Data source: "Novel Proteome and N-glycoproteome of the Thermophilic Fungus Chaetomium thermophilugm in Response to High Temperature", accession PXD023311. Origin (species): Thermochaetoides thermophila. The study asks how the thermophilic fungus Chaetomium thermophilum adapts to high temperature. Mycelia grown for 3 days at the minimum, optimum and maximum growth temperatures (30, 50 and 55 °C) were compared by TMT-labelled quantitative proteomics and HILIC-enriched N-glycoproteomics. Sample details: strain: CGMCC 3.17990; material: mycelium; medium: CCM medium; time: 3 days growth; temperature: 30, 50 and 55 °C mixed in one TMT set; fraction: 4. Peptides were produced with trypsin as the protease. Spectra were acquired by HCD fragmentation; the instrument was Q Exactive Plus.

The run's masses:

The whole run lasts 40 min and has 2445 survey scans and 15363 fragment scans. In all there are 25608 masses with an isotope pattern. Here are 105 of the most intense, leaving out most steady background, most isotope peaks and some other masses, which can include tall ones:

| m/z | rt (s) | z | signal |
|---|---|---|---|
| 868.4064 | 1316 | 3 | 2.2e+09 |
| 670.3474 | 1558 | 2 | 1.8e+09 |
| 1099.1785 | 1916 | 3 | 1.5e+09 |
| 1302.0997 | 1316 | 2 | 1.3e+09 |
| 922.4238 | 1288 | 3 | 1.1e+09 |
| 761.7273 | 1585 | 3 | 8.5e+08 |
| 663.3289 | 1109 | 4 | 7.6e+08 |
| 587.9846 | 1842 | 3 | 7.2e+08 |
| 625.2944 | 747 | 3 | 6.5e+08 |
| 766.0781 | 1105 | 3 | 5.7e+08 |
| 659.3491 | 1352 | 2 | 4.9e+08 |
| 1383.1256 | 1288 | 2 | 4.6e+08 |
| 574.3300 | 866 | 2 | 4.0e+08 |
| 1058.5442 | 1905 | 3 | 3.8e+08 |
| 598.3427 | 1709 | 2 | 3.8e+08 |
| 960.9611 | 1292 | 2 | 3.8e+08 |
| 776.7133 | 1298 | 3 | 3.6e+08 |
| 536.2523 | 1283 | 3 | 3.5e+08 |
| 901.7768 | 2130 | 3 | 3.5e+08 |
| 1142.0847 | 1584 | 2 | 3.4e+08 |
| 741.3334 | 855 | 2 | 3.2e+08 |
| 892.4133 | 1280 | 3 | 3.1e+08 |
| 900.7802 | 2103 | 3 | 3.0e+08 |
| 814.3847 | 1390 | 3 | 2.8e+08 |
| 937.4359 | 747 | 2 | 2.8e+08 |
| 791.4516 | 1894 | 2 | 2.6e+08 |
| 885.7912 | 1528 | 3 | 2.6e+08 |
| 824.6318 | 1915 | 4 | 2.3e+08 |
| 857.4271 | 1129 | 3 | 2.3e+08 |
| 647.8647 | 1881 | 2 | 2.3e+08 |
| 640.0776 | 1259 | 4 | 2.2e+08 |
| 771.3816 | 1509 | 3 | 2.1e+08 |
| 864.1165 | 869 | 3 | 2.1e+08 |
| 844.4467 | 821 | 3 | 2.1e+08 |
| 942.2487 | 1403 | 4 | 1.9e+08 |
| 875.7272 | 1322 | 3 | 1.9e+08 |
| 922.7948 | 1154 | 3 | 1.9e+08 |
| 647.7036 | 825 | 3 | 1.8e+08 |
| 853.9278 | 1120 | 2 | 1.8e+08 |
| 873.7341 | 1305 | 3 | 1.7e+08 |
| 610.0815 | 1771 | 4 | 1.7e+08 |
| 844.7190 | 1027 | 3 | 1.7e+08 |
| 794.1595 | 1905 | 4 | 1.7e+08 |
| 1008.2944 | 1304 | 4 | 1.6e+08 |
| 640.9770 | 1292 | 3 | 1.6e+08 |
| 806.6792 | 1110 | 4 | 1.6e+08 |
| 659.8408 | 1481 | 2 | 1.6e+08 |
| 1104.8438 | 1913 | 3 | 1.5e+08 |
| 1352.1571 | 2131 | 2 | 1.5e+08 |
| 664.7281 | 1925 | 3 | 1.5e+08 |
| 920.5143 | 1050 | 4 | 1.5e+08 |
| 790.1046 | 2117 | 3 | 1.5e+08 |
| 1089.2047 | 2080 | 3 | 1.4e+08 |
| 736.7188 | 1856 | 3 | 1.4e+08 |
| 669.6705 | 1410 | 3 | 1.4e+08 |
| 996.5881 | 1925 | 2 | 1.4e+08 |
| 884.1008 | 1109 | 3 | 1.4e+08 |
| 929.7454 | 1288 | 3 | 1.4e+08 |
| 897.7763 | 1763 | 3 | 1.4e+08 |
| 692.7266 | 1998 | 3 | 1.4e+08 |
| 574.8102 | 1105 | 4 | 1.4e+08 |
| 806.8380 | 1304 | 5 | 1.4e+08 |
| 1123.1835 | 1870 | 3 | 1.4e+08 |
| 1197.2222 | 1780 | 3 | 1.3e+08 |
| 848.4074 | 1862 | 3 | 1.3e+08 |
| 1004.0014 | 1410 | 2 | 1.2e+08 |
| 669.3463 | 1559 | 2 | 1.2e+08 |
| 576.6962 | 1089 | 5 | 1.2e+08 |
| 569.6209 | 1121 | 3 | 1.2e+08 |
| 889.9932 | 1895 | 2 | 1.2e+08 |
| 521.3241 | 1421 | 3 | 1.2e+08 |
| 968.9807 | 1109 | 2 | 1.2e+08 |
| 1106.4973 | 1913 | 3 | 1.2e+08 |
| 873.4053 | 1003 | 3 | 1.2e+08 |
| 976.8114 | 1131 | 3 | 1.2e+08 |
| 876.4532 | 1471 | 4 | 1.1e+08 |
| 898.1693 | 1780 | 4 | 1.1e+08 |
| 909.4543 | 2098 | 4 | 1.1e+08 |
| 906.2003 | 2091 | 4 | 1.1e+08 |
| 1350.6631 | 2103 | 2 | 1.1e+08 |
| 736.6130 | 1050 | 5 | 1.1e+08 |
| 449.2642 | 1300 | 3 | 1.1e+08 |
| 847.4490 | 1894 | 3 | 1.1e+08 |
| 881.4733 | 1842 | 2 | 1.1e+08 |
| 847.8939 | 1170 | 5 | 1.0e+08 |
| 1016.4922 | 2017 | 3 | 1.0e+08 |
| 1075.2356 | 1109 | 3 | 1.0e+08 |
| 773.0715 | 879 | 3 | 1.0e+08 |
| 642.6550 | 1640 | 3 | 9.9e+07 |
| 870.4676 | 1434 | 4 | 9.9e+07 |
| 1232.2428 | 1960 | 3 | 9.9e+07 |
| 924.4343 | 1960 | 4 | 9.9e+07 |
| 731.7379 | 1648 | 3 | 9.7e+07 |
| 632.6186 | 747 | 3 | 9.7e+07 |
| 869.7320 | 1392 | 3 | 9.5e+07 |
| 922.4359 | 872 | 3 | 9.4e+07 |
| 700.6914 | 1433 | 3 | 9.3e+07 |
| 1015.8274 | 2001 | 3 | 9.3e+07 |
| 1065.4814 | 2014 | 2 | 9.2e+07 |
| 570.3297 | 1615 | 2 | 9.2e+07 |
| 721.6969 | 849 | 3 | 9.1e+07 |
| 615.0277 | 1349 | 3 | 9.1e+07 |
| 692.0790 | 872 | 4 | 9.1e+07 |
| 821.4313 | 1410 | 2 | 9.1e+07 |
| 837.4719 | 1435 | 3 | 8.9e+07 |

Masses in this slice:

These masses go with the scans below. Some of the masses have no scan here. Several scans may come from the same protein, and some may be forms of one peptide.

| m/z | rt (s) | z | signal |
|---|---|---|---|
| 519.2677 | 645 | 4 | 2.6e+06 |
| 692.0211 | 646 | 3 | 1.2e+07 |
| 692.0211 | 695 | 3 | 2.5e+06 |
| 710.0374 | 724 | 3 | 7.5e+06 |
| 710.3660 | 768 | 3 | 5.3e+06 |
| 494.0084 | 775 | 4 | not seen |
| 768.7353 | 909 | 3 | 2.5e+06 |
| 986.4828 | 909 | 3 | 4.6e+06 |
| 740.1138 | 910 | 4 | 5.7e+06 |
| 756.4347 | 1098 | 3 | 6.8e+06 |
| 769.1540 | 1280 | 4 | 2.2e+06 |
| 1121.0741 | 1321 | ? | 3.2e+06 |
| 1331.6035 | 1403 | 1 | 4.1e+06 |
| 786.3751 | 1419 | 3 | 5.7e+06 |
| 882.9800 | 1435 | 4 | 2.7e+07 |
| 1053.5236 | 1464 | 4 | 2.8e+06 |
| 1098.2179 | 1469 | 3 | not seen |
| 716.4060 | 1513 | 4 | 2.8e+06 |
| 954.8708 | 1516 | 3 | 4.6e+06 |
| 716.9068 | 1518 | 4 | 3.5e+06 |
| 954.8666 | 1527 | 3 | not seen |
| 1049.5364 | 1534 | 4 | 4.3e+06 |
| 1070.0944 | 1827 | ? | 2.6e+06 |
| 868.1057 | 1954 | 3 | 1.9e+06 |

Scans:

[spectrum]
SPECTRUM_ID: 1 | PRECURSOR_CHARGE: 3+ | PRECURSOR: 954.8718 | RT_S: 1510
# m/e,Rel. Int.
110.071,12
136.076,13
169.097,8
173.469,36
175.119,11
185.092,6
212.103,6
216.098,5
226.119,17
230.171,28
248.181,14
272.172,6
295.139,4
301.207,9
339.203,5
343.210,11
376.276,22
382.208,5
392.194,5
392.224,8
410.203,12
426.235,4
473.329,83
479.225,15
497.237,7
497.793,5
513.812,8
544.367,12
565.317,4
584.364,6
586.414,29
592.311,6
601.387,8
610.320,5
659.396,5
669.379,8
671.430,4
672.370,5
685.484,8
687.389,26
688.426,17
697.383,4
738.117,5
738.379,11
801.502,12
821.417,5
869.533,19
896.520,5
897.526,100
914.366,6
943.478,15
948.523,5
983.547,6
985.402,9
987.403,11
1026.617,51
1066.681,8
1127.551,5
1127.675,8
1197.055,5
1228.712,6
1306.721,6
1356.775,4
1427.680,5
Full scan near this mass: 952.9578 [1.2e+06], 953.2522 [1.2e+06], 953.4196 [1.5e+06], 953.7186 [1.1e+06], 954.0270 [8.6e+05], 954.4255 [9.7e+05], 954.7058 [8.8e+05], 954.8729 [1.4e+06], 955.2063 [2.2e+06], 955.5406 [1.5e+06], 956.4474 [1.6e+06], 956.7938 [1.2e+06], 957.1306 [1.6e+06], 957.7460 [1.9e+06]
Annotation: b(7) = 897.526 | y(2) = 473.329 | y(7) = 1026.617 | intact tag = 230.171 | b(5) = 687.389 | y(1) = 376.276 | a(7) = 869.533 | PQ internal = 226.119 | y(4) = 688.426 | PPSQ internal = 410.203 | y(5) = 801.502 | b(1) = 301.207 | y(8) = 1127.675 | b(5)-H2O = 669.379 | y(7)^2 = 513.812 | y(3) = 601.387 | PPSQS internal = 497.237 | y(3)-NH3 = 584.364 | b(11) = 1306.721 | y(9) = 1228.712 | PS internal = 185.092 | y(16)^2 = 983.547 | PPSQSI internal = 610.320 | a(5) = 659.396 | SQ internal = 216.098 | PQL internal = 339.203 | PQLS internal = 426.235 | y(10) = 1356.775
Ranking:
* (tmt)-APTSTPLPPSQSIQTTPQLSQPK(tmt) | 99%
Protein: Early meiotic induction protein 1 (CTHT_0007440, G0RYP7, Chaetomium thermophilum)

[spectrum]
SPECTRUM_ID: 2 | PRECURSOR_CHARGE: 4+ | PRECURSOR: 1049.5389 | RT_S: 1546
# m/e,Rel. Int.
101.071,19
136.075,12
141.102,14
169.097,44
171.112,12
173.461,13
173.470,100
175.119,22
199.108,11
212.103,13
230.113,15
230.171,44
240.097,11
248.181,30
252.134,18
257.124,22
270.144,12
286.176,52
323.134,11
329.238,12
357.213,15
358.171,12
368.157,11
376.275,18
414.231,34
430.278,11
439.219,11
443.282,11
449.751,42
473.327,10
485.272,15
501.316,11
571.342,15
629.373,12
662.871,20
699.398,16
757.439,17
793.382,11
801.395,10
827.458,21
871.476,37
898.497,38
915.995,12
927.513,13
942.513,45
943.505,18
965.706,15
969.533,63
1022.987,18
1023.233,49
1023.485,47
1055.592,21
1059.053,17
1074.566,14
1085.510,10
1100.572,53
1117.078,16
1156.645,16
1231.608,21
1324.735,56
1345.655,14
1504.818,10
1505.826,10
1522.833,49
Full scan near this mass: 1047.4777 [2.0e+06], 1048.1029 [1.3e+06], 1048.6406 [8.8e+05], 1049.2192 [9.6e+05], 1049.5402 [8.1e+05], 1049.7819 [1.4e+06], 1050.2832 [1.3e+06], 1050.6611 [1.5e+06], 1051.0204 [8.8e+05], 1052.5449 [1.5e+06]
Annotation: b(7) = 969.533 | y(13) = 1324.735 | b(8) = 1100.572 | ATL internal = 286.176 | y(15) = 1522.833 | y(9) = 942.513 | PA internal = 169.097 | intact tag = 230.171 | b(6) = 898.497 | y(8) = 871.476 | y(1) = 175.119 | QQ internal = 257.124 | y(10) = 1055.592 | b(9) = 1231.608 | b(5) = 827.458 | y(13)^2 = 662.871 | Imm-Q = 101.071 | TPA-H2O internal = 252.134 | y(7) = 757.439 | y(11) = 1156.645 | b(4) = 699.398 | b(3) = 571.342 | QT internal = 230.113 | ATLA internal = 357.213 | b(10) = 1345.655 | PA-CO internal = 141.102 | QT-H2O internal = 212.103 | TPA internal = 270.144 | QQT internal = 358.171 | PT-CO internal = 171.112 | b(1) = 329.238 | y(6) = 629.373 | b(2) = 443.282 | PT internal = 199.108 | y(5) = 501.316 | y(4) = 430.278 | y(15)-H2O 13C = 1505.826 | y(15)-H2O = 1504.818
Ranking:
* (tmt)-VNQQQAAMMNQQQQTQQQTTQPTPATLANQQAAALR | 90%
Protein: Mediator complex subunit 15 KIX domain-containing protein (CTHT_0070460, G0SHL5, Chaetomium thermophilum)

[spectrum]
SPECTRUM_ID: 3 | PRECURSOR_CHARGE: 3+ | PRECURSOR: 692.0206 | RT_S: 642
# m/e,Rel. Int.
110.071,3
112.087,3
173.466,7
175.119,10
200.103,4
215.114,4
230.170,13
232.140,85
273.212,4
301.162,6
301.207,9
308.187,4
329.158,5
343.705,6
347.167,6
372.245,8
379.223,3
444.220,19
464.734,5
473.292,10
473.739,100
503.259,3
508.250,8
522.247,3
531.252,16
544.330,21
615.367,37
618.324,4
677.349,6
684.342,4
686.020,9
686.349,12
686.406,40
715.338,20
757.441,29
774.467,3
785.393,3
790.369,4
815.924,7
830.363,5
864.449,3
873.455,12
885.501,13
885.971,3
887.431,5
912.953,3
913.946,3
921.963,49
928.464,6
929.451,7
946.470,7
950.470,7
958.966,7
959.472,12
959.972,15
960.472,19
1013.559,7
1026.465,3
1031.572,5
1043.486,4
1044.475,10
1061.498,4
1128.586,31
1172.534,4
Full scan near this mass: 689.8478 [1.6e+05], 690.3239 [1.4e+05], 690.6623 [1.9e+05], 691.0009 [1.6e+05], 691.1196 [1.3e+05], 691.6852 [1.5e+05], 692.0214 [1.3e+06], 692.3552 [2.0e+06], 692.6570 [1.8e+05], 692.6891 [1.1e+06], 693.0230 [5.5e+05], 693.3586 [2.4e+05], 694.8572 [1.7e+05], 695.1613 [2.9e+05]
Annotation: y(9)^2 = 473.739 | y(2) = 232.140 | b(17)^2 = 921.963 | b(6) = 686.406 | b(5) = 615.367 | b(10) = 1128.586 | b(7) = 757.441 | b(4) = 544.330 | y(4) = 444.220 | y(10)^2 = 531.252 | b(8) = 885.501 | intact tag = 230.170 | parent-NH3^3 = 686.349 | b(3) = 473.292 | y(1) = 175.119 | y(10)-NH3 = 1044.475 | b(1) = 301.207 | parent-H2O^3 = 686.020 | b(2) = 372.245 | b(15)^2 = 815.924 | b(9) = 1013.559 | y(9)-NH3 = 929.451 | y(9) = 946.470 | b(18)^2 = 950.470 | y(3) = 347.167 | y(9)-H2O = 928.464 | y(9)-H2O^2 = 464.734 | y(3)-H2O = 329.158 | y(18)^2 = 887.431 | a(1) = 273.212 | y(10)-H2O = 1043.486 | y(11)-NH3 = 1172.534 | AQ internal = 200.103 | y(10) = 1061.498 | y(2)-NH3 = 215.114 | y(6)-NH3 = 684.342 | y(10)-H2O^2 = 522.247 | b(16)^2 = 864.449 | y(7)-NH3 = 785.393 | Imm-R-NH3 = 112.087 | b(17)-H2O^2 = 912.953
Ranking:
* (tmt)-AATAAAAQQN(deam)GSTTRPN(deam)GR | 99%
Protein: Uncharacterized protein (CTHT_0005230, G0RY33, Chaetomium thermophilum)

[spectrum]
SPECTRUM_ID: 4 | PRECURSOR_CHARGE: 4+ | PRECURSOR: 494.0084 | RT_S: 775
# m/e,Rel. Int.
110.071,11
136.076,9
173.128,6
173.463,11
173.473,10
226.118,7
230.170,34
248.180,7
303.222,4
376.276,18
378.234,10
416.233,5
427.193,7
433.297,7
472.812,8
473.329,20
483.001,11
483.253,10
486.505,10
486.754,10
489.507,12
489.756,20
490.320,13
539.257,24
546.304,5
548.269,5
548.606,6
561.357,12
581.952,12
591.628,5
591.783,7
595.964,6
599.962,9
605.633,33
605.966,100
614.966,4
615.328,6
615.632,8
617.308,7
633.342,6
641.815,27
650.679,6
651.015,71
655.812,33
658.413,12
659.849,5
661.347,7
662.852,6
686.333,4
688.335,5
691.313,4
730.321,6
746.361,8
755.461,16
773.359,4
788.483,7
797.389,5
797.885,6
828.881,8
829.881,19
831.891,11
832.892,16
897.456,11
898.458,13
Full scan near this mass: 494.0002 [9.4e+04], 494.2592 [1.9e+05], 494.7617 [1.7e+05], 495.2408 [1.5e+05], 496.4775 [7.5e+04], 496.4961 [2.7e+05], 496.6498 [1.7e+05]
Annotation: intact tag = 230.170 | parent-NH3^4 13C = 489.756 | y(1) = 376.276 | y(6) = 755.461 | y(3) = 490.320 | y(5) = 658.413 | parent-NH3^4 = 489.507 | y(4) = 561.357 | y(6)^2 = 378.234 | b(4) = 617.308 | y(2) = 433.297 | b(2) = 416.233 | b(6)-H2O = 773.359 | b(5)-H2O = 686.333
Ranking:
* (tmt)-AN(deam)SNSSPQSNPPAGGK(tmt) via the M+1 peak | 80%
* (tmt)-AN(deam)SNSSPQSN(deam)PPAGGK(tmt) | 5%
Protein: Uncharacterized protein (CTHT_0006400, G0RYE4, Chaetomium thermophilum)

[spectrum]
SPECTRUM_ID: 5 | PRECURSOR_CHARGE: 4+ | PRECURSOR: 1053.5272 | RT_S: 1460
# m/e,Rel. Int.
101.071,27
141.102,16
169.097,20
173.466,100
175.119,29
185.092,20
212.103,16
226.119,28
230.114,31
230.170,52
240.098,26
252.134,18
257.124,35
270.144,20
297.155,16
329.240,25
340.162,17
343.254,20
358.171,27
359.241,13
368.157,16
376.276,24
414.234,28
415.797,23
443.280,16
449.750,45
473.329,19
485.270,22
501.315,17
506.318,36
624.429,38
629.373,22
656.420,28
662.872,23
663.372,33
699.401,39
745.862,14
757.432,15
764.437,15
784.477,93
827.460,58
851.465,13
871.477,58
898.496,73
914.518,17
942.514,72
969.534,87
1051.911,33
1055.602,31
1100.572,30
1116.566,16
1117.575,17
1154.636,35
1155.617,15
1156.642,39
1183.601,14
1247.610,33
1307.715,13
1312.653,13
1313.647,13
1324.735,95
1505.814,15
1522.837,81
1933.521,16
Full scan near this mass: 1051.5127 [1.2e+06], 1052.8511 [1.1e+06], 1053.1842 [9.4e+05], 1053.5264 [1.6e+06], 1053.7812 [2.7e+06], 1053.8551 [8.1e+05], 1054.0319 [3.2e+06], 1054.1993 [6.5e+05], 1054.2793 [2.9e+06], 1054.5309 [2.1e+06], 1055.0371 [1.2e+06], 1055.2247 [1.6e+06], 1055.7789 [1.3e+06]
Relative to scan 2, this peptide measures about 15.95 Da heavier. The peaks in common include scan 2's y(7), y(8), y(9), y(10), y(11), y(13), y(13)^2 and y(15).
Annotation: y(13) = 1324.735 | b(7) = 969.534 | y(15) = 1522.837 | b(6) = 898.496 | y(9) = 942.514 | b(5) = 827.460 | y(8) = 871.477 | intact tag = 230.170 | y(11) = 1156.642 | b(4) = 699.401 | QQ internal = 257.124 | y(13)^2 13C = 663.372 | b(9) = 1247.610 | QT internal = 230.114 | y(10) = 1055.602 | b(8) = 1100.572 | y(1) = 175.119 | QP internal = 226.119 | QQT internal = 358.171 | Imm-Q = 101.071 | b(1) = 329.240 | y(13)^2 = 662.872 | y(6) = 629.373 | PA internal = 169.097 | TPA internal = 270.144 | TPA-H2O internal = 252.134 | QQT-H2O internal = 340.162 | y(5) = 501.315 | PA-CO internal = 141.102 | QT-H2O internal = 212.103 | b(2) = 443.280 | y(15)-NH3 = 1505.814 | y(7) = 757.432 | y(13)-NH3 = 1307.715 | y(3) = 359.241
Ranking:
* (tmt)-VNQQQAAMM(ox)NQQQQTQQQTTQPTPATLANQQAAALR | 60%
* (tmt)-VNQQQAAM(ox)MNQQQQTQQQTTQPTPATLANQQAAALR | 35%
Protein: Mediator complex subunit 15 KIX domain-containing protein (CTHT_0070460, G0SHL5, Chaetomium thermophilum)

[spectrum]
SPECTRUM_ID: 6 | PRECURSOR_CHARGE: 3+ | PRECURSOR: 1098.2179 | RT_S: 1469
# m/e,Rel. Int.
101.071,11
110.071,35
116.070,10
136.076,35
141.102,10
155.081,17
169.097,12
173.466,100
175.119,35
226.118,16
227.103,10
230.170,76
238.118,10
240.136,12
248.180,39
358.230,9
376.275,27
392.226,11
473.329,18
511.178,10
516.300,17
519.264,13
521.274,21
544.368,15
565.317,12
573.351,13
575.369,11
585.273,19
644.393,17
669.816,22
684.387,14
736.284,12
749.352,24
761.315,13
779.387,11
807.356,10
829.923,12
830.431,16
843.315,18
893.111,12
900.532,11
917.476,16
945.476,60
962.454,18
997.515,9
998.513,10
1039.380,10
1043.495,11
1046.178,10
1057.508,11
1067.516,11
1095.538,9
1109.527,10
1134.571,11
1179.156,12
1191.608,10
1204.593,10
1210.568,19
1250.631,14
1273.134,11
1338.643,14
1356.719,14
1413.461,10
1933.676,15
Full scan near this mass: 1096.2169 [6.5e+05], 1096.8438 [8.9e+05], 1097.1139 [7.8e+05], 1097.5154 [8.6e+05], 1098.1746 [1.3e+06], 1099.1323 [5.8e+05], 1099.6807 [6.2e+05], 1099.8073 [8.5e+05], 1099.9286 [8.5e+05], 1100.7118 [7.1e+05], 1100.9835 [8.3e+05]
Annotation: intact tag = 230.170 | y(1) = 175.119 | b(10) = 1250.631 | Imm-Q = 101.071
Ranking:
* (tmt)-GEVETGSVDFEVPESVAGDLLADLSELQR via the M+2 peak | 30%
* (tmt)-GEVETGSVDFEVPESVAGDLLADLSELQ(deam)R via the M+1 peak | 30%
* (tmt)-HPVMATLTPFSLEVQDTYTSVSPSHYR | 10%
Protein: Uncharacterized protein (CTHT_0017100, G0S2G0, Chaetomium thermophilum), if the peptide is right

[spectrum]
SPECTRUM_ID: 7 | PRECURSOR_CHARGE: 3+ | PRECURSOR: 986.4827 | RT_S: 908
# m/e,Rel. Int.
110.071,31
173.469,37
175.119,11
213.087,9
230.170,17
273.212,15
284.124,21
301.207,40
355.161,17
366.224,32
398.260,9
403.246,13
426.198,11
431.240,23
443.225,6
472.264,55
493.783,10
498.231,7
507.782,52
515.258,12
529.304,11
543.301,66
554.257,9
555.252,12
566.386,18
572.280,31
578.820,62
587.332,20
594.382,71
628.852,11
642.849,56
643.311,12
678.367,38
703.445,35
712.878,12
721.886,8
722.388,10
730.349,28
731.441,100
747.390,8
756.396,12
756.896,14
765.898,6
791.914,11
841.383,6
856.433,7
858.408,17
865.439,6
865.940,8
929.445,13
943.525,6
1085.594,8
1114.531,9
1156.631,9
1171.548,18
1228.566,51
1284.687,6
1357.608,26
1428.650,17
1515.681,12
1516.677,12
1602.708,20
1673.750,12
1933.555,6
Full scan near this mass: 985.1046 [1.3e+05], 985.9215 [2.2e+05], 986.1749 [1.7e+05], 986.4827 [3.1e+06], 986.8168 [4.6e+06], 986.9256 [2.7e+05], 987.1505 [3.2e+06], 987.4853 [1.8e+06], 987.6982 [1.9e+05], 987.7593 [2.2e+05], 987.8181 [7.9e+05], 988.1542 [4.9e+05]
Annotation: b(5) = 731.441 | b(4) = 594.382 | b(9)^2 = 543.301 | b(10)^2 = 578.820 | b(11)^2 = 642.849 | b(7)^2 = 472.264 | b(8)^2 = 507.782 | y(13) = 1228.566 | b(1) = 301.207 | b(12)^2 = 678.367 | a(5) = 703.445 | b(5)^2 = 366.224 | y(5) = 572.280 | Imm-H = 110.071 | y(7) = 730.349 | y(14) = 1357.608 | PPVH internal = 431.240 | PDA internal = 284.124 | y(17) = 1602.708 | a(4) = 566.386 | y(12) = 1171.548 | intact tag = 230.170 | y(8) = 858.408 | y(15) = 1428.650 | PDAA internal = 355.161 | a(1) = 273.212 | b(14)-H2O^2 13C = 756.896 | y(9) = 929.445 | y(16) 13C = 1516.677 | b(13)-H2O^2 = 712.878 | y(16) = 1515.681 | y(6) = 643.311 | y(4) = 515.258 | y(5)-NH3 = 555.252 | b(14)-H2O^2 = 756.396 | y(18) = 1673.750 | PDAAA internal = 426.198 | y(1) = 175.119 | b(15)-H2O^2 = 791.914 | b(13)^2 13C = 722.388 | PD internal = 213.087 | y(11) = 1114.531 | PDAAAQ internal = 554.257 | b(2) = 398.260 | b(10) = 1156.631 | b(13)^2 = 721.886 | b(9) = 1085.594 | b(16)^2 13C = 865.940 | y(4)-NH3 = 498.231 | b(16)-H2O^2 = 856.433 | y(8)-NH3 = 841.383 | b(16)^2 = 865.439 | b(7) = 943.525 | b(11) = 1284.687
Ranking:
* (tmt)-APPVHPDAAAQASSAEGGQGAQSAGPNER | 99%
Protein: Uncharacterized protein (CTHT_0006400, G0RYE4, Chaetomium thermophilum)

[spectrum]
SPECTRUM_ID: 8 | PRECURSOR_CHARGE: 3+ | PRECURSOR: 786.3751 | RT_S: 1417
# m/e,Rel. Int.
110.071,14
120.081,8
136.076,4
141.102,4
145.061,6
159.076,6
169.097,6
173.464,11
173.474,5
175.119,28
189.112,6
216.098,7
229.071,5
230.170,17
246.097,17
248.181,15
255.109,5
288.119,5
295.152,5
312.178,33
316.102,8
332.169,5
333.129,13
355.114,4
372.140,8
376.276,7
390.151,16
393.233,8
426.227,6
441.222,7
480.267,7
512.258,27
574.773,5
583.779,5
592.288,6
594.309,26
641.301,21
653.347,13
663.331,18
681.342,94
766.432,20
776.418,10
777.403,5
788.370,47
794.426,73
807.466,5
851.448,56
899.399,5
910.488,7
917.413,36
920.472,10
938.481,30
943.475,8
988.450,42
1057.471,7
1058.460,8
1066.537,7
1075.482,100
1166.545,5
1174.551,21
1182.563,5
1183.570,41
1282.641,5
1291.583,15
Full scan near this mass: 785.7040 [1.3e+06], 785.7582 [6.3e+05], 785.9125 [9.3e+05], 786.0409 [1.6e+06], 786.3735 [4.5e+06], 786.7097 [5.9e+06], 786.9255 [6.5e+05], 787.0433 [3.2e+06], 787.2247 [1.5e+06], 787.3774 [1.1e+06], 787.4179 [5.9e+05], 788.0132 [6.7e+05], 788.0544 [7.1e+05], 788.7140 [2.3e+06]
Annotation: nothing assigned
Ranking: no confident match

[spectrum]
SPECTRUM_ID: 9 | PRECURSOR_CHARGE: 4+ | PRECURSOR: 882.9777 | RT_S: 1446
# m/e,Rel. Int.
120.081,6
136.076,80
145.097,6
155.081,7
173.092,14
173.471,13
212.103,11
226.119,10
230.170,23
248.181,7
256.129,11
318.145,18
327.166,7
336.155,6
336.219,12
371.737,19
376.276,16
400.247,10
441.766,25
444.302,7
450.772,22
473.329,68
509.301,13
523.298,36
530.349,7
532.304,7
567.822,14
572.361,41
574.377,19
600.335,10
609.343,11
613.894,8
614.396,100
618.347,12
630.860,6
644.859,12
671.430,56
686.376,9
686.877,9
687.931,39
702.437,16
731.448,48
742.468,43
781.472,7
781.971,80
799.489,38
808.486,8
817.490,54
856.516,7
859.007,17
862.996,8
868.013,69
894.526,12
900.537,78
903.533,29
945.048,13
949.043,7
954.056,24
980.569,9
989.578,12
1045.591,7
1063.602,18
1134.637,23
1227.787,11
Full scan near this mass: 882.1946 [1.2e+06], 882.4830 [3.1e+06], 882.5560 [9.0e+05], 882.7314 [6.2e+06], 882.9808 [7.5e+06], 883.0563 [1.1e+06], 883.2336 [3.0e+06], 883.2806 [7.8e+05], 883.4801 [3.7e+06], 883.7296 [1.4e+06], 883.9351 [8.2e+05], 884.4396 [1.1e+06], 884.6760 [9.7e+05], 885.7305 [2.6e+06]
Annotation: Imm-Y = 136.076 | b(5) = 671.430 | intact tag = 230.170 | y(1) = 376.276 | b(8) = 856.516 | b(2) = 444.302
Ranking:
* (tmt)-TIVAGGGATEM(ox)EISAYLHRYADQTVRNK(tmt) via the M+3 peak | 55%
Protein: T-complex protein 1 subunit eta (CTHT_0018870, G0S2X8, Chaetomium thermophilum), if the peptide is right

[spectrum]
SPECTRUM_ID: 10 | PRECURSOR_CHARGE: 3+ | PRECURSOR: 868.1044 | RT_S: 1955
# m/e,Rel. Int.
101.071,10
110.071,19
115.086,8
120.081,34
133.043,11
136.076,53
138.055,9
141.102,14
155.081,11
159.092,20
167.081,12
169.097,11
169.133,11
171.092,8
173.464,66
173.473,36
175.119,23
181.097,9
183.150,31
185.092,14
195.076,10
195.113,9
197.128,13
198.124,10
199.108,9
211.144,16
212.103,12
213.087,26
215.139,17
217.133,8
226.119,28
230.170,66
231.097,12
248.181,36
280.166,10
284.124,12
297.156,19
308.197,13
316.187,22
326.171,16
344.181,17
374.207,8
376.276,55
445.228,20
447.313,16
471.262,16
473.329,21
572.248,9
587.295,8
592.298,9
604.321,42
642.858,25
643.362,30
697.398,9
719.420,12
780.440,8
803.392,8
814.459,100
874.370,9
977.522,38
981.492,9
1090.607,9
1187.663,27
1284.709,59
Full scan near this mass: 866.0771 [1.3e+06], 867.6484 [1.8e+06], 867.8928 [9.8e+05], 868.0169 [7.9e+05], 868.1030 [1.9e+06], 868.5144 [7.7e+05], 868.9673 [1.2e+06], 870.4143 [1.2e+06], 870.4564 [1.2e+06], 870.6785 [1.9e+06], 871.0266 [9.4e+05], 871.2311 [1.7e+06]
Annotation: y(7) = 814.459 | y(11) = 1284.709 | Imm-Y = 136.076 | y(5) = 604.321 | y(8) = 977.522 | Imm-F = 120.081 | y(11)^2 13C = 643.362 | y(10) = 1187.663 | b(2)-H2O = 213.087 | y(11)^2 = 642.858 | y(1) = 175.119 | a(3) = 316.187 | b(4) = 445.228 | PQA internal = 297.156 | b(3) = 344.181 | b(3)-H2O = 326.171 | PPIY internal = 471.262 | PPI internal = 308.197 | b(2) = 231.097 | Imm-Q = 101.071 | y(9) = 1090.607 | PQAM(ox)Q internal = 572.248 | y(5)-NH3 = 587.295 | PIY internal = 374.207
Ranking:
* (ac)-STITPQAM(ox)QSSQPPIYPLPFNAR | 90%
Protein: Cleavage and polyadenylation specificity factor subunit 5 (CTHT_0025930, G0S693, Chaetomium thermophilum)

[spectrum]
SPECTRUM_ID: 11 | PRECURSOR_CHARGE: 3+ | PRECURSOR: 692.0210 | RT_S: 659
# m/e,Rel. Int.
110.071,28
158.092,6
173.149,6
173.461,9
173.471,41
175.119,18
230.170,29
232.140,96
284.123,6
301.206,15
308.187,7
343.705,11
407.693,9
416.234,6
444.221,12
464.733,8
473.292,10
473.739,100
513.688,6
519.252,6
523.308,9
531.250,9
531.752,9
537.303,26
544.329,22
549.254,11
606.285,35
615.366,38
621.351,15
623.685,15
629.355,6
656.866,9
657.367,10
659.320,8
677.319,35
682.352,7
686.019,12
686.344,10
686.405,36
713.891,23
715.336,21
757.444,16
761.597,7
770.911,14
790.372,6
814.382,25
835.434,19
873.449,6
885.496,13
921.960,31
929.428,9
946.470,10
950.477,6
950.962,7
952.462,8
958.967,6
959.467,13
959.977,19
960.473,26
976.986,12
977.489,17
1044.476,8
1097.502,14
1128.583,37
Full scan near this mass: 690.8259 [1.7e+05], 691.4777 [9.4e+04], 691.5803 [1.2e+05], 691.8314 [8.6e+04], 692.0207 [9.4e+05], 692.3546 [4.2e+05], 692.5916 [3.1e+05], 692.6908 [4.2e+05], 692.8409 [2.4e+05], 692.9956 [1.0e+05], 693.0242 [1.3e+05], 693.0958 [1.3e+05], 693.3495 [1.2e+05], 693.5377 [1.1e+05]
Same precursor as scan 3 and at about the same time. Shared peaks include that scan's b(17)^2, b(18)^2, y(1), y(2), y(4), y(9), y(9)^2 and y(10)^2.
Annotation: y(9)^2 = 473.739 | y(2) = 232.140 | b(5) = 615.366 | b(10) = 1128.583 | b(6) = 686.405 | b(17)^2 = 921.960 | intact tag = 230.170 | b(4) = 544.329 | y(1) = 175.119 | b(7) = 757.444 | b(1) = 301.206 | b(8) = 885.496 | y(4) = 444.221 | parent-H2O^3 = 686.019 | b(3) = 473.292 | y(9) = 946.470 | parent-NH3^3 = 686.344 | y(10)^2 13C = 531.752 | y(10)^2 = 531.250 | y(10)-NH3 = 1044.476 | y(9)-H2O^2 = 464.733 | b(18)^2 = 950.477 | y(1)-NH3 = 158.092
Ranking:
* (tmt)-AATAAAAQQN(deam)GSTTRPN(deam)GR | 99%
Protein: Uncharacterized protein (CTHT_0005230, G0RY33, Chaetomium thermophilum)

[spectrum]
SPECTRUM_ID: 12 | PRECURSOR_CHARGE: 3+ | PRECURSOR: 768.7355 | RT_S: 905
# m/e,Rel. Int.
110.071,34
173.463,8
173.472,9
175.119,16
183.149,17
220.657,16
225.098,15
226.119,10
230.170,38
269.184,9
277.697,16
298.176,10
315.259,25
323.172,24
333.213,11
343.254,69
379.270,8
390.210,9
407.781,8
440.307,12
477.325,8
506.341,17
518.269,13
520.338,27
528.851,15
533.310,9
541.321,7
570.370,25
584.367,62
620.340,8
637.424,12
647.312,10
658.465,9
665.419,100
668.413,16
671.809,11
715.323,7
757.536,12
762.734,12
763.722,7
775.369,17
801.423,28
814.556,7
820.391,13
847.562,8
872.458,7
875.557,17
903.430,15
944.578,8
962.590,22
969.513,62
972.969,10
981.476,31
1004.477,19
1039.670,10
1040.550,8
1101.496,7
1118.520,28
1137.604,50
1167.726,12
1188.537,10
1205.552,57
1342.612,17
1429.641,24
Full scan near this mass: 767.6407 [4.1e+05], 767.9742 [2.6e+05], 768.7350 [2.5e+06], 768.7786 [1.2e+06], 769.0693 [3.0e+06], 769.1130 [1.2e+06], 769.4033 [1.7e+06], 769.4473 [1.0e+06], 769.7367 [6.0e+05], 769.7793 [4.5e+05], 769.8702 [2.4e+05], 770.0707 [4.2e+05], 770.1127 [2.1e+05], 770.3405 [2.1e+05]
Annotation: b(4) = 665.419 | b(1) = 343.254 | y(10) = 1205.552 | intact tag = 230.170 | Imm-H = 110.071 | y(17)^2 = 981.476 | y(9) = 1118.520 | a(1) = 315.259 | y(12) = 1429.641 | PPQ internal = 323.172 | b(7) = 962.590 | y(8) = 1004.477 | y(6) = 775.369 | b(6) = 875.557 | y(11) = 1342.612 | y(1) = 175.119 | y(7) = 903.430 | SH internal = 225.098 | y(4) = 518.269 | y(14)^2 = 820.391 | b(2) = 440.307 | parent-H2O^3 = 762.734 | a(4) = 637.424 | y(11)^2 = 671.809 | PQ internal = 226.119 | y(17)-NH3^2 = 972.969 | PIS internal = 298.176 | y(5) = 647.312 | y(3) = 390.210 | PPQPI internal = 533.310 | a(6) = 847.562 | b(7)-H2O = 944.578 | PPQPIS internal = 620.340 | b(8)-H2O^2 = 541.321 | y(9)-NH3 = 1101.496 | y(12)^2 = 715.323
Ranking:
* (tmt)-LPPQPISHSNTQQEQSQR | 99%
Protein: Sec20 C-terminal domain-containing protein (CTHT_0054270, G0SBP1, Chaetomium thermophilum)

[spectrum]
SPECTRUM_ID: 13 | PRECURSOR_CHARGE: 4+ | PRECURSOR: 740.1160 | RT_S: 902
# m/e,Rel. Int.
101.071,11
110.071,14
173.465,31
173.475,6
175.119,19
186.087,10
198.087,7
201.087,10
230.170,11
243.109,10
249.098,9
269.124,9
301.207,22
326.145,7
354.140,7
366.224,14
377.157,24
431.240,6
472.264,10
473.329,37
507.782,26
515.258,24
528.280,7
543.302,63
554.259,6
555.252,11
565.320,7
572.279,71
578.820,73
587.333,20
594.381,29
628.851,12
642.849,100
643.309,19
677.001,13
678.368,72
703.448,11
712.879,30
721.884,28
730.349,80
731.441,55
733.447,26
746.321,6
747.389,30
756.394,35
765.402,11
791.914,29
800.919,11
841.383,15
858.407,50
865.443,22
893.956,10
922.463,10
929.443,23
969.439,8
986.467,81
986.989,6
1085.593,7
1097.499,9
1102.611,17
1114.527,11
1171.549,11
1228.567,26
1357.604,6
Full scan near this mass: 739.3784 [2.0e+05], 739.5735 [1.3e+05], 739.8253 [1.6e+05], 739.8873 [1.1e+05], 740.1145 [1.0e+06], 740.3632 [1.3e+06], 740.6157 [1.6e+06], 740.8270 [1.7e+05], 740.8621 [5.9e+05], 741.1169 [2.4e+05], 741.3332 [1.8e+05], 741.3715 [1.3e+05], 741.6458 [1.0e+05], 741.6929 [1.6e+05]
The same neutral mass as scan 7, in a different charge state and at about the same time. The peaks in common include scan 7's y(5), y(7), y(8), y(9), y(11), y(12), y(13) and y(14).
Annotation: b(11)^2 = 642.849 | y(10) = 986.467 | y(7) = 730.349 | b(10)^2 = 578.820 | b(12)^2 = 678.368 | y(5) = 572.279 | b(9)^2 = 543.302 | b(5) = 731.441 | y(8) = 858.407 | b(14)-H2O^2 = 756.394 | b(13)-H2O^2 = 712.879 | b(4) = 594.381 | b(15)-H2O^2 = 791.914 | b(13)^2 = 721.884 | b(8)^2 = 507.782 | y(13) = 1228.567 | y(4) = 515.258 | y(9) = 929.443 | b(16)^2 = 865.443 | b(1) = 301.207 | y(1) = 175.119 | y(8)-NH3 = 841.383 | b(5)^2 = 366.224 | Imm-H = 110.071 | Imm-Q = 101.071 | y(5)-NH3 = 555.252 | a(5) = 703.448 | b(15)^2 = 800.919 | b(14)^2 = 765.402 | y(11) = 1114.527 | y(12) = 1171.549 | intact tag = 230.170 | b(18)^2 = 922.463 | b(7)^2 = 472.264 | GQ internal = 186.087 | GGQ internal = 243.109 | b(17)^2 = 893.956 | AE internal = 201.087 | GPN internal = 269.124 | y(11)-NH3 = 1097.499 | y(10)-NH3 = 969.439 | b(9) = 1085.593 | PDAAAQ internal = 554.259 | PPVH internal = 431.240 | y(14) = 1357.604
Ranking:
* (tmt)-APPVHPDAAAQASSAEGGQGAQSAGPNER | 99%
Protein: Uncharacterized protein (CTHT_0006400, G0RYE4, Chaetomium thermophilum)

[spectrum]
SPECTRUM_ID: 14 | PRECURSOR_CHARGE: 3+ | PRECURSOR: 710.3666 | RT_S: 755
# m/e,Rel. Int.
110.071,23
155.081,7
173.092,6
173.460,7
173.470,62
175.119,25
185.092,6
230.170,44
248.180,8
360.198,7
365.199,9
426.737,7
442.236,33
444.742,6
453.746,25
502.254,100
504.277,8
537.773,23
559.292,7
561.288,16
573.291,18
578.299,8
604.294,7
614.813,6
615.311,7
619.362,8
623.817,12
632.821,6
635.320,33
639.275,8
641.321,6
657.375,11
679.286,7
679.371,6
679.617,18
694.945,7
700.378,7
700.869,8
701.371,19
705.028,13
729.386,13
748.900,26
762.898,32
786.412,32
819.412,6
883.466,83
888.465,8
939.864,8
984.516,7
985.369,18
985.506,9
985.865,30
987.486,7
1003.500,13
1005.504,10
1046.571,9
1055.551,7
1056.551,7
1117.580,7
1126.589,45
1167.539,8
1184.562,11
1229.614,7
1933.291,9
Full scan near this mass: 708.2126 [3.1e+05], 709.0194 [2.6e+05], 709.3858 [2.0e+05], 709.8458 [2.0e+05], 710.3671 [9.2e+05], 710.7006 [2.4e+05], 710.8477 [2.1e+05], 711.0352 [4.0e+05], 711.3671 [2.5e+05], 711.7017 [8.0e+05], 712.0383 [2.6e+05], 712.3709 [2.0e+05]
Annotation: b(8)^2 = 502.254 | y(8) = 883.466 | y(11) = 1126.589 | intact tag = 230.170 | y(8)^2 = 442.236 | y(7) = 786.412 | y(1) = 175.119 | b(9)^2 = 537.773 | b(10)^2 = 573.291 | y(6) = 729.386 | b(8) = 1003.500 | b(11)^2 = 623.817 | y(6)^2 = 365.199 | y(4) = 504.277 | y(10) 13C = 1056.551 | y(10) = 1055.551 | y(9) = 984.516 | PG internal = 155.081 | y(5)-NH3 = 615.311 | AT internal = 173.092 | b(7)^2 = 444.742 | b(11)-H2O^2 = 614.813
Ranking:
* (tmt)-RPGSSSSN(deam)AATPGPQVTER | 99%
Protein: Uncharacterized protein (CTHT_0017100, G0S2G0, Chaetomium thermophilum)

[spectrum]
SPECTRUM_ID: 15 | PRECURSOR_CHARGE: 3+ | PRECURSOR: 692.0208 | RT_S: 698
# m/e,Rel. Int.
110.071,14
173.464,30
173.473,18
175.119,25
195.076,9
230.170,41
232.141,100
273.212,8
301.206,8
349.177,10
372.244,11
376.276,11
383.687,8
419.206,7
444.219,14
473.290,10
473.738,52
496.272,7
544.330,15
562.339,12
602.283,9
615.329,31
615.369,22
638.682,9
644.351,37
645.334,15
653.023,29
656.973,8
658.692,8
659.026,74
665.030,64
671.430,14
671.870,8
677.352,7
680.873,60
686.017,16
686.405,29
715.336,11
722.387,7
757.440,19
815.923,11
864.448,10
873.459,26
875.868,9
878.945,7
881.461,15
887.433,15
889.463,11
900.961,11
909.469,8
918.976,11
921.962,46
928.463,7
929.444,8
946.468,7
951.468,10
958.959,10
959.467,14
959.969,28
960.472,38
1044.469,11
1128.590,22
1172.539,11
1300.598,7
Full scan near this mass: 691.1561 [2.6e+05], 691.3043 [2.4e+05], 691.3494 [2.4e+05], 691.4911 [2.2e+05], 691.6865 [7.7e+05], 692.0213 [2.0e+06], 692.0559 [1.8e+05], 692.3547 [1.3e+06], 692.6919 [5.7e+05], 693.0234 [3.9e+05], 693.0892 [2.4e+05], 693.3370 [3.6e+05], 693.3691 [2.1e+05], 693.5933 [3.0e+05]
Same precursor as scan 11. Recurring here: that scan's b(7), b(10), b(17)^2, y(1), y(2), y(4), y(9) and y(9)^2.
Annotation: y(2) = 232.141 | y(9)^2 = 473.738 | b(17)^2 = 921.962 | intact tag = 230.170 | b(6) = 686.405 | y(1) = 175.119 | b(5) = 615.369 | b(10) = 1128.590 | b(7) = 757.440 | parent-H2O^3 = 686.017 | b(4) = 544.330 | y(18)^2 = 887.433 | y(4) = 444.219 | y(11)-NH3 = 1172.539 | b(2) = 372.244 | b(15)^2 = 815.923 | y(10)-NH3 = 1044.469 | b(16)^2 = 864.448 | b(3) = 473.290 | y(9)-NH3 = 929.444 | b(1) = 301.206 | a(1) = 273.212 | y(12)-NH3 = 1300.598 | y(9) = 946.468 | y(9)-H2O = 928.463
Ranking:
* (tmt)-AATAAAAQQN(deam)GSTTRPN(deam)GR | 99%
Protein: Uncharacterized protein (CTHT_0005230, G0RY33, Chaetomium thermophilum)

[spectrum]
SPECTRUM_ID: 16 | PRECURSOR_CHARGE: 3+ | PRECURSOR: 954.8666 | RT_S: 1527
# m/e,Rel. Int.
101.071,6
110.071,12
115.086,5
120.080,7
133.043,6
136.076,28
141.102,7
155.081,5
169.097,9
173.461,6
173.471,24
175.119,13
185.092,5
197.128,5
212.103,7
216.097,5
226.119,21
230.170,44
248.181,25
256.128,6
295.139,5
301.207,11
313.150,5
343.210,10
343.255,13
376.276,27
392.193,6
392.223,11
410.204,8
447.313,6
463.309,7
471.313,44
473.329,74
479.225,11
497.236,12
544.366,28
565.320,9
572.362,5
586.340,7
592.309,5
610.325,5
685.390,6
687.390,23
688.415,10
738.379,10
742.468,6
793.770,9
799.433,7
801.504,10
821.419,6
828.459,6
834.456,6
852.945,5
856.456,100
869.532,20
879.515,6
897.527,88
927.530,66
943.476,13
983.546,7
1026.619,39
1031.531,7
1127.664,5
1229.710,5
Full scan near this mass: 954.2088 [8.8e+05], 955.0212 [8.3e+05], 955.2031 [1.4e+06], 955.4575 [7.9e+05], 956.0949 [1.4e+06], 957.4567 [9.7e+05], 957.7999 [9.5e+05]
The same precursor as scan 1 and at about the same time. Shared peaks include that scan's b(7), y(1), y(2), y(4), y(5), y(7), y(8) and y(16)^2.
Annotation: b(7) = 897.527 | y(2) = 473.329 | intact tag = 230.170 | a(3) = 471.313 | y(7) = 1026.619 | y(1) = 376.276 | b(5) = 687.390 | a(7) = 869.532 | PPSQS internal = 497.236 | b(1) = 301.207 | y(5) = 801.504 | y(4) = 688.415 | PPSQ internal = 410.204 | y(16)^2 = 983.546 | b(4) = 586.340 | b(7)-H2O = 879.515 | Imm-Q = 101.071 | y(13)-NH3^2 = 834.456 | PSQ-H2O internal = 295.139 | PSQ internal = 313.150 | PPSQSI internal = 610.325 | y(8) = 1127.664
Ranking:
* (tmt)-APTSTPLPPSQSIQTTPQLSQPK(tmt) | 90%
Protein: Early meiotic induction protein 1 (CTHT_0007440, G0RYP7, Chaetomium thermophilum)

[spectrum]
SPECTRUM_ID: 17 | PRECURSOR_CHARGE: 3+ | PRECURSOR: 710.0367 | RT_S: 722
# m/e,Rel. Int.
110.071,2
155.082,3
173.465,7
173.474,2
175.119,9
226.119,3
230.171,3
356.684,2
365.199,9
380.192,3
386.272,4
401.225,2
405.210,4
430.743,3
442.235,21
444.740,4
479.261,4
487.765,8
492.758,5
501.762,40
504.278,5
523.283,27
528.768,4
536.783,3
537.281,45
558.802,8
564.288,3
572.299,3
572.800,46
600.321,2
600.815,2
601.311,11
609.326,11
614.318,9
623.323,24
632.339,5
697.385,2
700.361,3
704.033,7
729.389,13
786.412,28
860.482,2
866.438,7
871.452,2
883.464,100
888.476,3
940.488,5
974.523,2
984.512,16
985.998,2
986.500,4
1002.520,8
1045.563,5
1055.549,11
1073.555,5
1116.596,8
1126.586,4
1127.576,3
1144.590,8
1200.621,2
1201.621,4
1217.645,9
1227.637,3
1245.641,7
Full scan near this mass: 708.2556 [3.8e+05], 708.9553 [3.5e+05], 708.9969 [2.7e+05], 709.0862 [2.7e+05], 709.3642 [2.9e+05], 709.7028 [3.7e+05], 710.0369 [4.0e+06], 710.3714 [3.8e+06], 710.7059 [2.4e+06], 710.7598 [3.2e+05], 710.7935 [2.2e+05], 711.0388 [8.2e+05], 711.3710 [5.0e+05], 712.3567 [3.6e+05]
Relative to scan 14, this peptide measures about 0.99 Da lighter. Shared peaks include scan 14's y(6), y(6)^2, y(7), y(8), y(8)^2, y(9), y(10) and y(11). Shifted by that mass, divided by the ion's charge: scan 14's b(8) to 1002.520, b(8)^2 to 501.762, b(9)^2 to 537.281, b(10)^2 to 572.800, b(11)^2 to 623.323.
Annotation: y(8) = 883.464 | b(10)^2 = 572.800 | b(9)^2 = 537.281 | b(8)^2 = 501.762 | y(7) = 786.412 | b(11)^2 = 623.323 | y(8)^2 = 442.235 | y(9) = 984.512 | y(6) = 729.389 | y(10) = 1055.549 | a(11) = 1217.645 | y(6)^2 = 365.199 | y(1) = 175.119 | b(10) = 1144.590 | b(8) = 1002.520 | a(10) = 1116.596 | y(8)-NH3 = 866.438 | parent-H2O^3 = 704.033 | b(11) = 1245.641 | a(9) = 1045.563 | b(9) = 1073.555 | y(4) = 504.278 | y(9)^2 = 492.758 | y(5) = 632.339 | b(9)-NH3^2 = 528.768 | PGPQV internal = 479.261 | y(3) = 405.210 | b(1) = 386.272 | b(7)^2 = 444.740 | y(11) = 1126.586 | PG internal = 155.082 | intact tag = 230.171 | b(7) = 888.476 | PGPQ internal = 380.192 | b(13)^2 = 700.361 | PQ internal = 226.119 | b(10)-NH3^2 = 564.288 | b(10)-NH3 = 1127.576 | b(11)-H2O = 1227.637 | b(6)^2 = 401.225 | a(7) = 860.482 | b(7)-NH3 = 871.452 | y(6)-NH3^2 = 356.684 | b(5)-NH3 = 697.385 | a(8) = 974.523
Ranking:
* (tmt)-RPGSSSSNAATPGPQVTER | 99%
Protein: Uncharacterized protein (CTHT_0017100, G0S2G0, Chaetomium thermophilum)

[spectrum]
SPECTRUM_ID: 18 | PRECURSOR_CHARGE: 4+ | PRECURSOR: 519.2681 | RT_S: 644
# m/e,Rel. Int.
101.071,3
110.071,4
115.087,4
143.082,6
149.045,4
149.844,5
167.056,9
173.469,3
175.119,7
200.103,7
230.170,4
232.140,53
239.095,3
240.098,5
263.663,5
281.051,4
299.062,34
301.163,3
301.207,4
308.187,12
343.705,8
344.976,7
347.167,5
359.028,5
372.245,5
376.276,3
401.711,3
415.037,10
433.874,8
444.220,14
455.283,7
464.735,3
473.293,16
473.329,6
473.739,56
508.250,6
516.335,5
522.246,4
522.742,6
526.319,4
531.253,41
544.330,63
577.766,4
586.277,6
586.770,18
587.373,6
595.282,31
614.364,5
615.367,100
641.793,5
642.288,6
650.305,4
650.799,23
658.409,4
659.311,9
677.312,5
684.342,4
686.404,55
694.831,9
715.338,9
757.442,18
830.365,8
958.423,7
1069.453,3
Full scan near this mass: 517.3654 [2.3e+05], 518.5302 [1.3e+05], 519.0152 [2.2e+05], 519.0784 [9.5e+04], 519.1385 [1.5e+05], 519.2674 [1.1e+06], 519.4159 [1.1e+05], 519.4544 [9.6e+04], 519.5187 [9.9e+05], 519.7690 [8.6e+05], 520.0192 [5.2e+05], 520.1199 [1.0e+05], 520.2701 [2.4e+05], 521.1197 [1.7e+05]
The same neutral mass as scan 11, in a different charge state and at about the same time. Recurring here: scan 11's b(5), b(6), b(7), y(1), y(2), y(4), y(9)^2 and y(10)^2.
Annotation: b(5) = 615.367 | b(4) = 544.330 | y(9)^2 = 473.739 | b(6) = 686.404 | y(2) = 232.140 | y(10)^2 = 531.253 | y(11)^2 = 595.282 | y(12)-NH3^2 = 650.799 | b(7) = 757.442 | y(11)-NH3^2 = 586.770 | b(3) = 473.293 | y(4) = 444.220 | y(12)^2 = 659.311 | y(13)^2 = 694.831 | y(1) = 175.119 | AQ internal = 200.103 | b(3)-H2O = 455.283 | y(10)-NH3^2 = 522.742 | y(11)-H2O^2 = 586.277 | AA internal = 143.082 | a(5) = 587.373 | a(4) = 516.335 | y(3) = 347.167 | b(2) = 372.245 | intact tag = 230.170 | AA-CO internal = 115.087 | b(1) = 301.207 | b(4)-H2O = 526.319 | a(6) = 658.409 | y(6)-NH3 = 684.342 | y(10)-H2O^2 = 522.246 | y(12)-H2O^2 = 650.305 | y(7)^2 = 401.711 | y(9)-H2O^2 = 464.735 | Imm-Q = 101.071
Ranking:
* (tmt)-AATAAAAQQN(deam)GSTTRPN(deam)GR | 99%
Protein: Uncharacterized protein (CTHT_0005230, G0RY33, Chaetomium thermophilum)

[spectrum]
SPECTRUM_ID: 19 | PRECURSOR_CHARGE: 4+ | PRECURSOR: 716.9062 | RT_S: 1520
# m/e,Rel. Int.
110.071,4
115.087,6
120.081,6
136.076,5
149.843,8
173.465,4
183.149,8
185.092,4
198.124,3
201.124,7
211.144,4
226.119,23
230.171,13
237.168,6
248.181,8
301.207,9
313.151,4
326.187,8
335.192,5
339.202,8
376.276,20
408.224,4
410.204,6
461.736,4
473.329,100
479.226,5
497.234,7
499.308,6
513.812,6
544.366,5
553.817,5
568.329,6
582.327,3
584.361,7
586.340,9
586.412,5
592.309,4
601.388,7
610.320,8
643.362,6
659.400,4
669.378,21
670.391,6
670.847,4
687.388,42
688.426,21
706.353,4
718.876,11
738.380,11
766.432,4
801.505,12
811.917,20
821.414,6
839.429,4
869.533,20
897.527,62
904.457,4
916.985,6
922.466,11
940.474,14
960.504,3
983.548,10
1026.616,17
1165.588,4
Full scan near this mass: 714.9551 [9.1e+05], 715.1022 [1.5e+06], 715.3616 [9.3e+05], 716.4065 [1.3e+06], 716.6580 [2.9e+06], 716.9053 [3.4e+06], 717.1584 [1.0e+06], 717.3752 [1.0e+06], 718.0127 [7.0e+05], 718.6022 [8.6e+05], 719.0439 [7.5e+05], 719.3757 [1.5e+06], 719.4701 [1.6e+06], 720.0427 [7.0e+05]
Annotation: y(2) = 473.329 | b(7) = 897.527 | b(5) = 687.388 | PQ internal = 226.119 | b(5)-H2O = 669.378 | y(4) = 688.426 | y(1) = 376.276 | a(7) = 869.533 | y(7) = 1026.616 | intact tag = 230.171 | y(5) = 801.505 | y(16)^2 = 983.548 | b(4) = 586.340 | b(1) = 301.207 | PQL internal = 339.202 | PL-CO internal = 183.149 | PPSQSI internal = 610.320 | SI internal = 201.124 | y(3)-NH3 = 584.361 | y(3) = 601.388 | PPSQS internal = 497.234 | y(7)^2 = 513.812 | b(4)-H2O = 568.329 | PPSQ internal = 410.204 | y(2)^2 = 237.168 | b(3) = 499.308 | b(6)-H2O = 766.432 | PSQ internal = 313.151 | PS internal = 185.092 | PL internal = 211.144 | PQ-CO internal = 198.124
Ranking:
* (tmt)-APTSTPLPPSQSIQTTPQLSQPK(tmt) via the M+2 peak | 98%
Protein: Early meiotic induction protein 1 (CTHT_0007440, G0RYP7, Chaetomium thermophilum)

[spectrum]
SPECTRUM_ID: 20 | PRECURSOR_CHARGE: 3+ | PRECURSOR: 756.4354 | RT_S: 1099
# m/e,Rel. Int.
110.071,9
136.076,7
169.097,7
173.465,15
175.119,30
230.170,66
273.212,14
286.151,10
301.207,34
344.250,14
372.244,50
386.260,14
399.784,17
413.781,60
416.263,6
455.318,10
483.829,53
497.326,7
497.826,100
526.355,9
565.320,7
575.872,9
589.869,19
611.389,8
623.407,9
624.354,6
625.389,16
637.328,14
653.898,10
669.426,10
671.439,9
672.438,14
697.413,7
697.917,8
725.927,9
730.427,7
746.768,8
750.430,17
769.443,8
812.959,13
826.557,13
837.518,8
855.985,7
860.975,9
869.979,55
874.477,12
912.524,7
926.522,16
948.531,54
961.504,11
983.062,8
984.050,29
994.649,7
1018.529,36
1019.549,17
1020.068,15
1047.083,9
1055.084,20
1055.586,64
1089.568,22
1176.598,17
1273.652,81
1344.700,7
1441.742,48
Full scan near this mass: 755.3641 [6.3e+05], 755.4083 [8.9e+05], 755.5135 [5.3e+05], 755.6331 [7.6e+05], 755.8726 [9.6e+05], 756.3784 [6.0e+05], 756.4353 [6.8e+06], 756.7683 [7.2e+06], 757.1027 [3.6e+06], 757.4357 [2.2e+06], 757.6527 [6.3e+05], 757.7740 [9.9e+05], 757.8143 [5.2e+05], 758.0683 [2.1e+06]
Annotation: b(6)^2 = 497.826 | y(13) = 1273.652 | intact tag = 230.170 | b(4)^2 = 413.781 | b(15)^2 = 869.979 | y(17)^2 = 948.531 | b(2) = 372.244 | y(15) = 1441.742 | y(10) = 1018.529 | b(1) = 301.207 | y(1) = 175.119 | y(18)^2 = 984.050 | y(11) = 1089.568 | b(8)^2 = 589.869 | y(12) = 1176.598 | parent-H2O^3 = 750.430 | b(9)^2 = 625.389 | b(16)^2 = 926.522 | a(1) = 273.212 | a(2) = 344.250 | y(13)^2 = 637.328 | b(14)^2 = 812.959 | b(4) = 826.557 | y(8) = 874.477 | y(9) = 961.504 | b(10)^2 = 653.898 | PK(tmt) internal = 455.318 | y(2)-NH3 = 286.151 | APK(tmt)P internal = 623.407 | b(12)^2 = 725.927 | APK(tmt) internal = 526.355 | b(15)-H2O^2 = 860.975 | b(17)^2 = 983.062 | b(11)^2 13C = 697.917 | b(13)^2 = 769.443 | b(6) = 994.649 | y(14) = 1344.700 | y(6) = 730.427 | b(11)^2 = 697.413 | AP internal = 169.097 | y(3) = 416.263
Ranking:
* (tmt)-AAPK(tmt)PAPSAGSGSSNILQR | 99%
Protein: Multifunctional tryptophan biosynthesis protein (CTHT_0070860, G0SFH6, Chaetomium thermophilum)

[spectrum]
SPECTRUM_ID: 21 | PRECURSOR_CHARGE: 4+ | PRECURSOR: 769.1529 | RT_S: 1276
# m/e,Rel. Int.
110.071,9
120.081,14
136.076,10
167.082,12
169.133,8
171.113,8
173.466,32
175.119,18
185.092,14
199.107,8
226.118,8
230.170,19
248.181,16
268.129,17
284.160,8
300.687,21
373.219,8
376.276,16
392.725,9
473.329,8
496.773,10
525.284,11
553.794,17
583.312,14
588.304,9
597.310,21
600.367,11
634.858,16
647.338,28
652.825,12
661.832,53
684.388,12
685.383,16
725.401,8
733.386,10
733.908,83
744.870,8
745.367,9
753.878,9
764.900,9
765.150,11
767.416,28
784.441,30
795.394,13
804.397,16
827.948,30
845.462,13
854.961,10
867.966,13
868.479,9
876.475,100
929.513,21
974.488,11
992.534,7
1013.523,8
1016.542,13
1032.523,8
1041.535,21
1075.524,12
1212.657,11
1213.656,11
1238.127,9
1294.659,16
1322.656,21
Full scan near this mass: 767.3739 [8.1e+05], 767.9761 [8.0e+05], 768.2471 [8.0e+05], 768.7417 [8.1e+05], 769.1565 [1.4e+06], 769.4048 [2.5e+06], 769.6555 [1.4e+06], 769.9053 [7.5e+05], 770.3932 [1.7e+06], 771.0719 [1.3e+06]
Annotation: y(17)^2 = 876.475 | y(14)^2 = 733.908 | b(11)^2 = 661.832 | y(7) = 784.441 | y(16)^2 = 827.948 | y(7)-NH3 = 767.416 | y(21)^2 = 1041.535 | b(11) = 1322.656 | b(10)^2 = 597.310 | b(3)^2 = 300.687 | intact tag = 230.170 | y(1) = 175.119 | b(9)^2 = 553.794 | a(11) = 1294.659 | y(12)^2 = 634.858 | y(13)^2 = 685.383 | b(14)^2 = 804.397 | Imm-F = 120.081 | PS internal = 185.092 | b(6) = 845.462 | b(14)-H2O^2 = 795.394 | y(17)-NH3^2 = 867.966 | PS-H2O internal = 167.082 | b(11)-H2O^2 = 652.825 | b(8)^2 = 525.284 | b(3) = 600.367 | parent-NH3^4 13C = 765.150 | b(7)^2 = 496.773 | b(13)-NH3^2 = 745.367 | b(10)-H2O^2 = 588.304 | y(7)^2 = 392.725 | parent-NH3^4 = 764.900 | b(13)^2 = 753.878 | VA internal = 171.113 | y(3) = 373.219 | b(8)-NH3 = 1032.523 | y(14)-NH3^2 = 725.401 | b(13)-H2O^2 = 744.870 | TP internal = 199.107 | b(7) = 992.534
Ranking:
* (tmt)-RVDSGTFGGSEPSTPTSVANIPGTRPTR | 99%
Protein: Uncharacterized protein (CTHT_0005230, G0RY33, Chaetomium thermophilum)

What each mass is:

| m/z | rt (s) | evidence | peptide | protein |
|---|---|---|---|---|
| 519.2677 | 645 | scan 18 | (tmt)-AATAAAAQQN(deam)GSTTRPN(deam)GR | Uncharacterized protein (G0RY33) |
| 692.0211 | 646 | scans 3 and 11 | (tmt)-AATAAAAQQN(deam)GSTTRPN(deam)GR | Uncharacterized protein (G0RY33) |
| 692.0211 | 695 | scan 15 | (tmt)-AATAAAAQQN(deam)GSTTRPN(deam)GR | Uncharacterized protein (G0RY33) |
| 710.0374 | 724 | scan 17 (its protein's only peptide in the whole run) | (tmt)-RPGSSSSNAATPGPQVTER | Uncharacterized protein (G0S2G0) (rests on one peptide) |
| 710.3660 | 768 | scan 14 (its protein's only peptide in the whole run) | (tmt)-RPGSSSSN(deam)AATPGPQVTER | Uncharacterized protein (G0S2G0) (rests on one peptide) |
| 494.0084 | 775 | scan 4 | (tmt)-AN(deam)SNSSPQSNPPAGGK(tmt) via the M+1 peak (modification uncertain) | Uncharacterized protein (G0RYE4) |
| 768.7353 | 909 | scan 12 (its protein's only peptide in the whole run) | (tmt)-LPPQPISHSNTQQEQSQR | Sec20 C-terminal domain-containing protein (G0SBP1) (rests on one peptide) |
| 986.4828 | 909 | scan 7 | (tmt)-APPVHPDAAAQASSAEGGQGAQSAGPNER | Uncharacterized protein (G0RYE4) |
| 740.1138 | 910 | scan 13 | (tmt)-APPVHPDAAAQASSAEGGQGAQSAGPNER | Uncharacterized protein (G0RYE4) |
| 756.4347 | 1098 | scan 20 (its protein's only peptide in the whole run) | (tmt)-AAPK(tmt)PAPSAGSGSSNILQR | Multifunctional tryptophan biosynthesis protein (G0SFH6) (rests on one peptide) |
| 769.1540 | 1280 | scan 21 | (tmt)-RVDSGTFGGSEPSTPTSVANIPGTRPTR | Uncharacterized protein (G0RY33) |
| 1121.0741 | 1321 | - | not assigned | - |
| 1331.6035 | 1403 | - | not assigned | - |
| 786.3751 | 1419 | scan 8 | not assigned | - |
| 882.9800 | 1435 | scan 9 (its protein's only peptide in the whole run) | (tmt)-TIVAGGGATEM(ox)EISAYLHRYADQTVRNK(tmt) via the M+3 peak (uncertain) | T-complex protein 1 subunit eta (G0S2X8), if the peptide is right (rests on one peptide) |
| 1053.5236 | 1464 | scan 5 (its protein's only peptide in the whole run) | (tmt)-VNQQQAAMM(ox)NQQQQTQQQTTQPTPATLANQQAAALR (site uncertain) | Mediator complex subunit 15 KIX domain-containing protein (G0SHL5) (rests on one peptide) |
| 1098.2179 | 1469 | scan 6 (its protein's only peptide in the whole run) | (tmt)-GEVETGSVDFEVPESVAGDLLADLSELQR via the M+2 peak (only a guess) | Uncharacterized protein (G0S2G0), if the peptide is right (rests on one peptide) |
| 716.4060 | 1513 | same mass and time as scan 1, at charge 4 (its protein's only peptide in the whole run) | (tmt)-APTSTPLPPSQSIQTTPQLSQPK(tmt) | Early meiotic induction protein 1 (G0RYP7) (rests on one peptide) |
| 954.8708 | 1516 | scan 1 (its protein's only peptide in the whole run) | (tmt)-APTSTPLPPSQSIQTTPQLSQPK(tmt) | Early meiotic induction protein 1 (G0RYP7) (rests on one peptide) |
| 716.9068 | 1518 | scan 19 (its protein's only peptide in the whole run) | (tmt)-APTSTPLPPSQSIQTTPQLSQPK(tmt) via the M+2 peak | Early meiotic induction protein 1 (G0RYP7) (rests on one peptide) |
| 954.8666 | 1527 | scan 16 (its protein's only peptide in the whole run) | (tmt)-APTSTPLPPSQSIQTTPQLSQPK(tmt) | Early meiotic induction protein 1 (G0RYP7) (rests on one peptide) |
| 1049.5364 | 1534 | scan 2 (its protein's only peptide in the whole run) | (tmt)-VNQQQAAMMNQQQQTQQQTTQPTPATLANQQAAALR | Mediator complex subunit 15 KIX domain-containing protein (G0SHL5) (rests on one peptide) |
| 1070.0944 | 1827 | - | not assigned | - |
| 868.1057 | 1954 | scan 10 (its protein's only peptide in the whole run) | (ac)-STITPQAM(ox)QSSQPPIYPLPFNAR | Cleavage and polyadenylation specificity factor subunit 5 (G0S693) (rests on one peptide) |

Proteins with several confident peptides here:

- Scans 3, 11, 15, 18 and 21: 2 peptides of Uncharacterized protein (CTHT_0005230, G0RY33, Chaetomium thermophilum). These scans cover residues 395-422 and 587-605 of its 769 residues.
- Scans 4, 7 and 13: 2 peptides of Uncharacterized protein (CTHT_0006400, G0RYE4, Chaetomium thermophilum). These scans cover residues 246-274 and 277-292 of its 424 residues.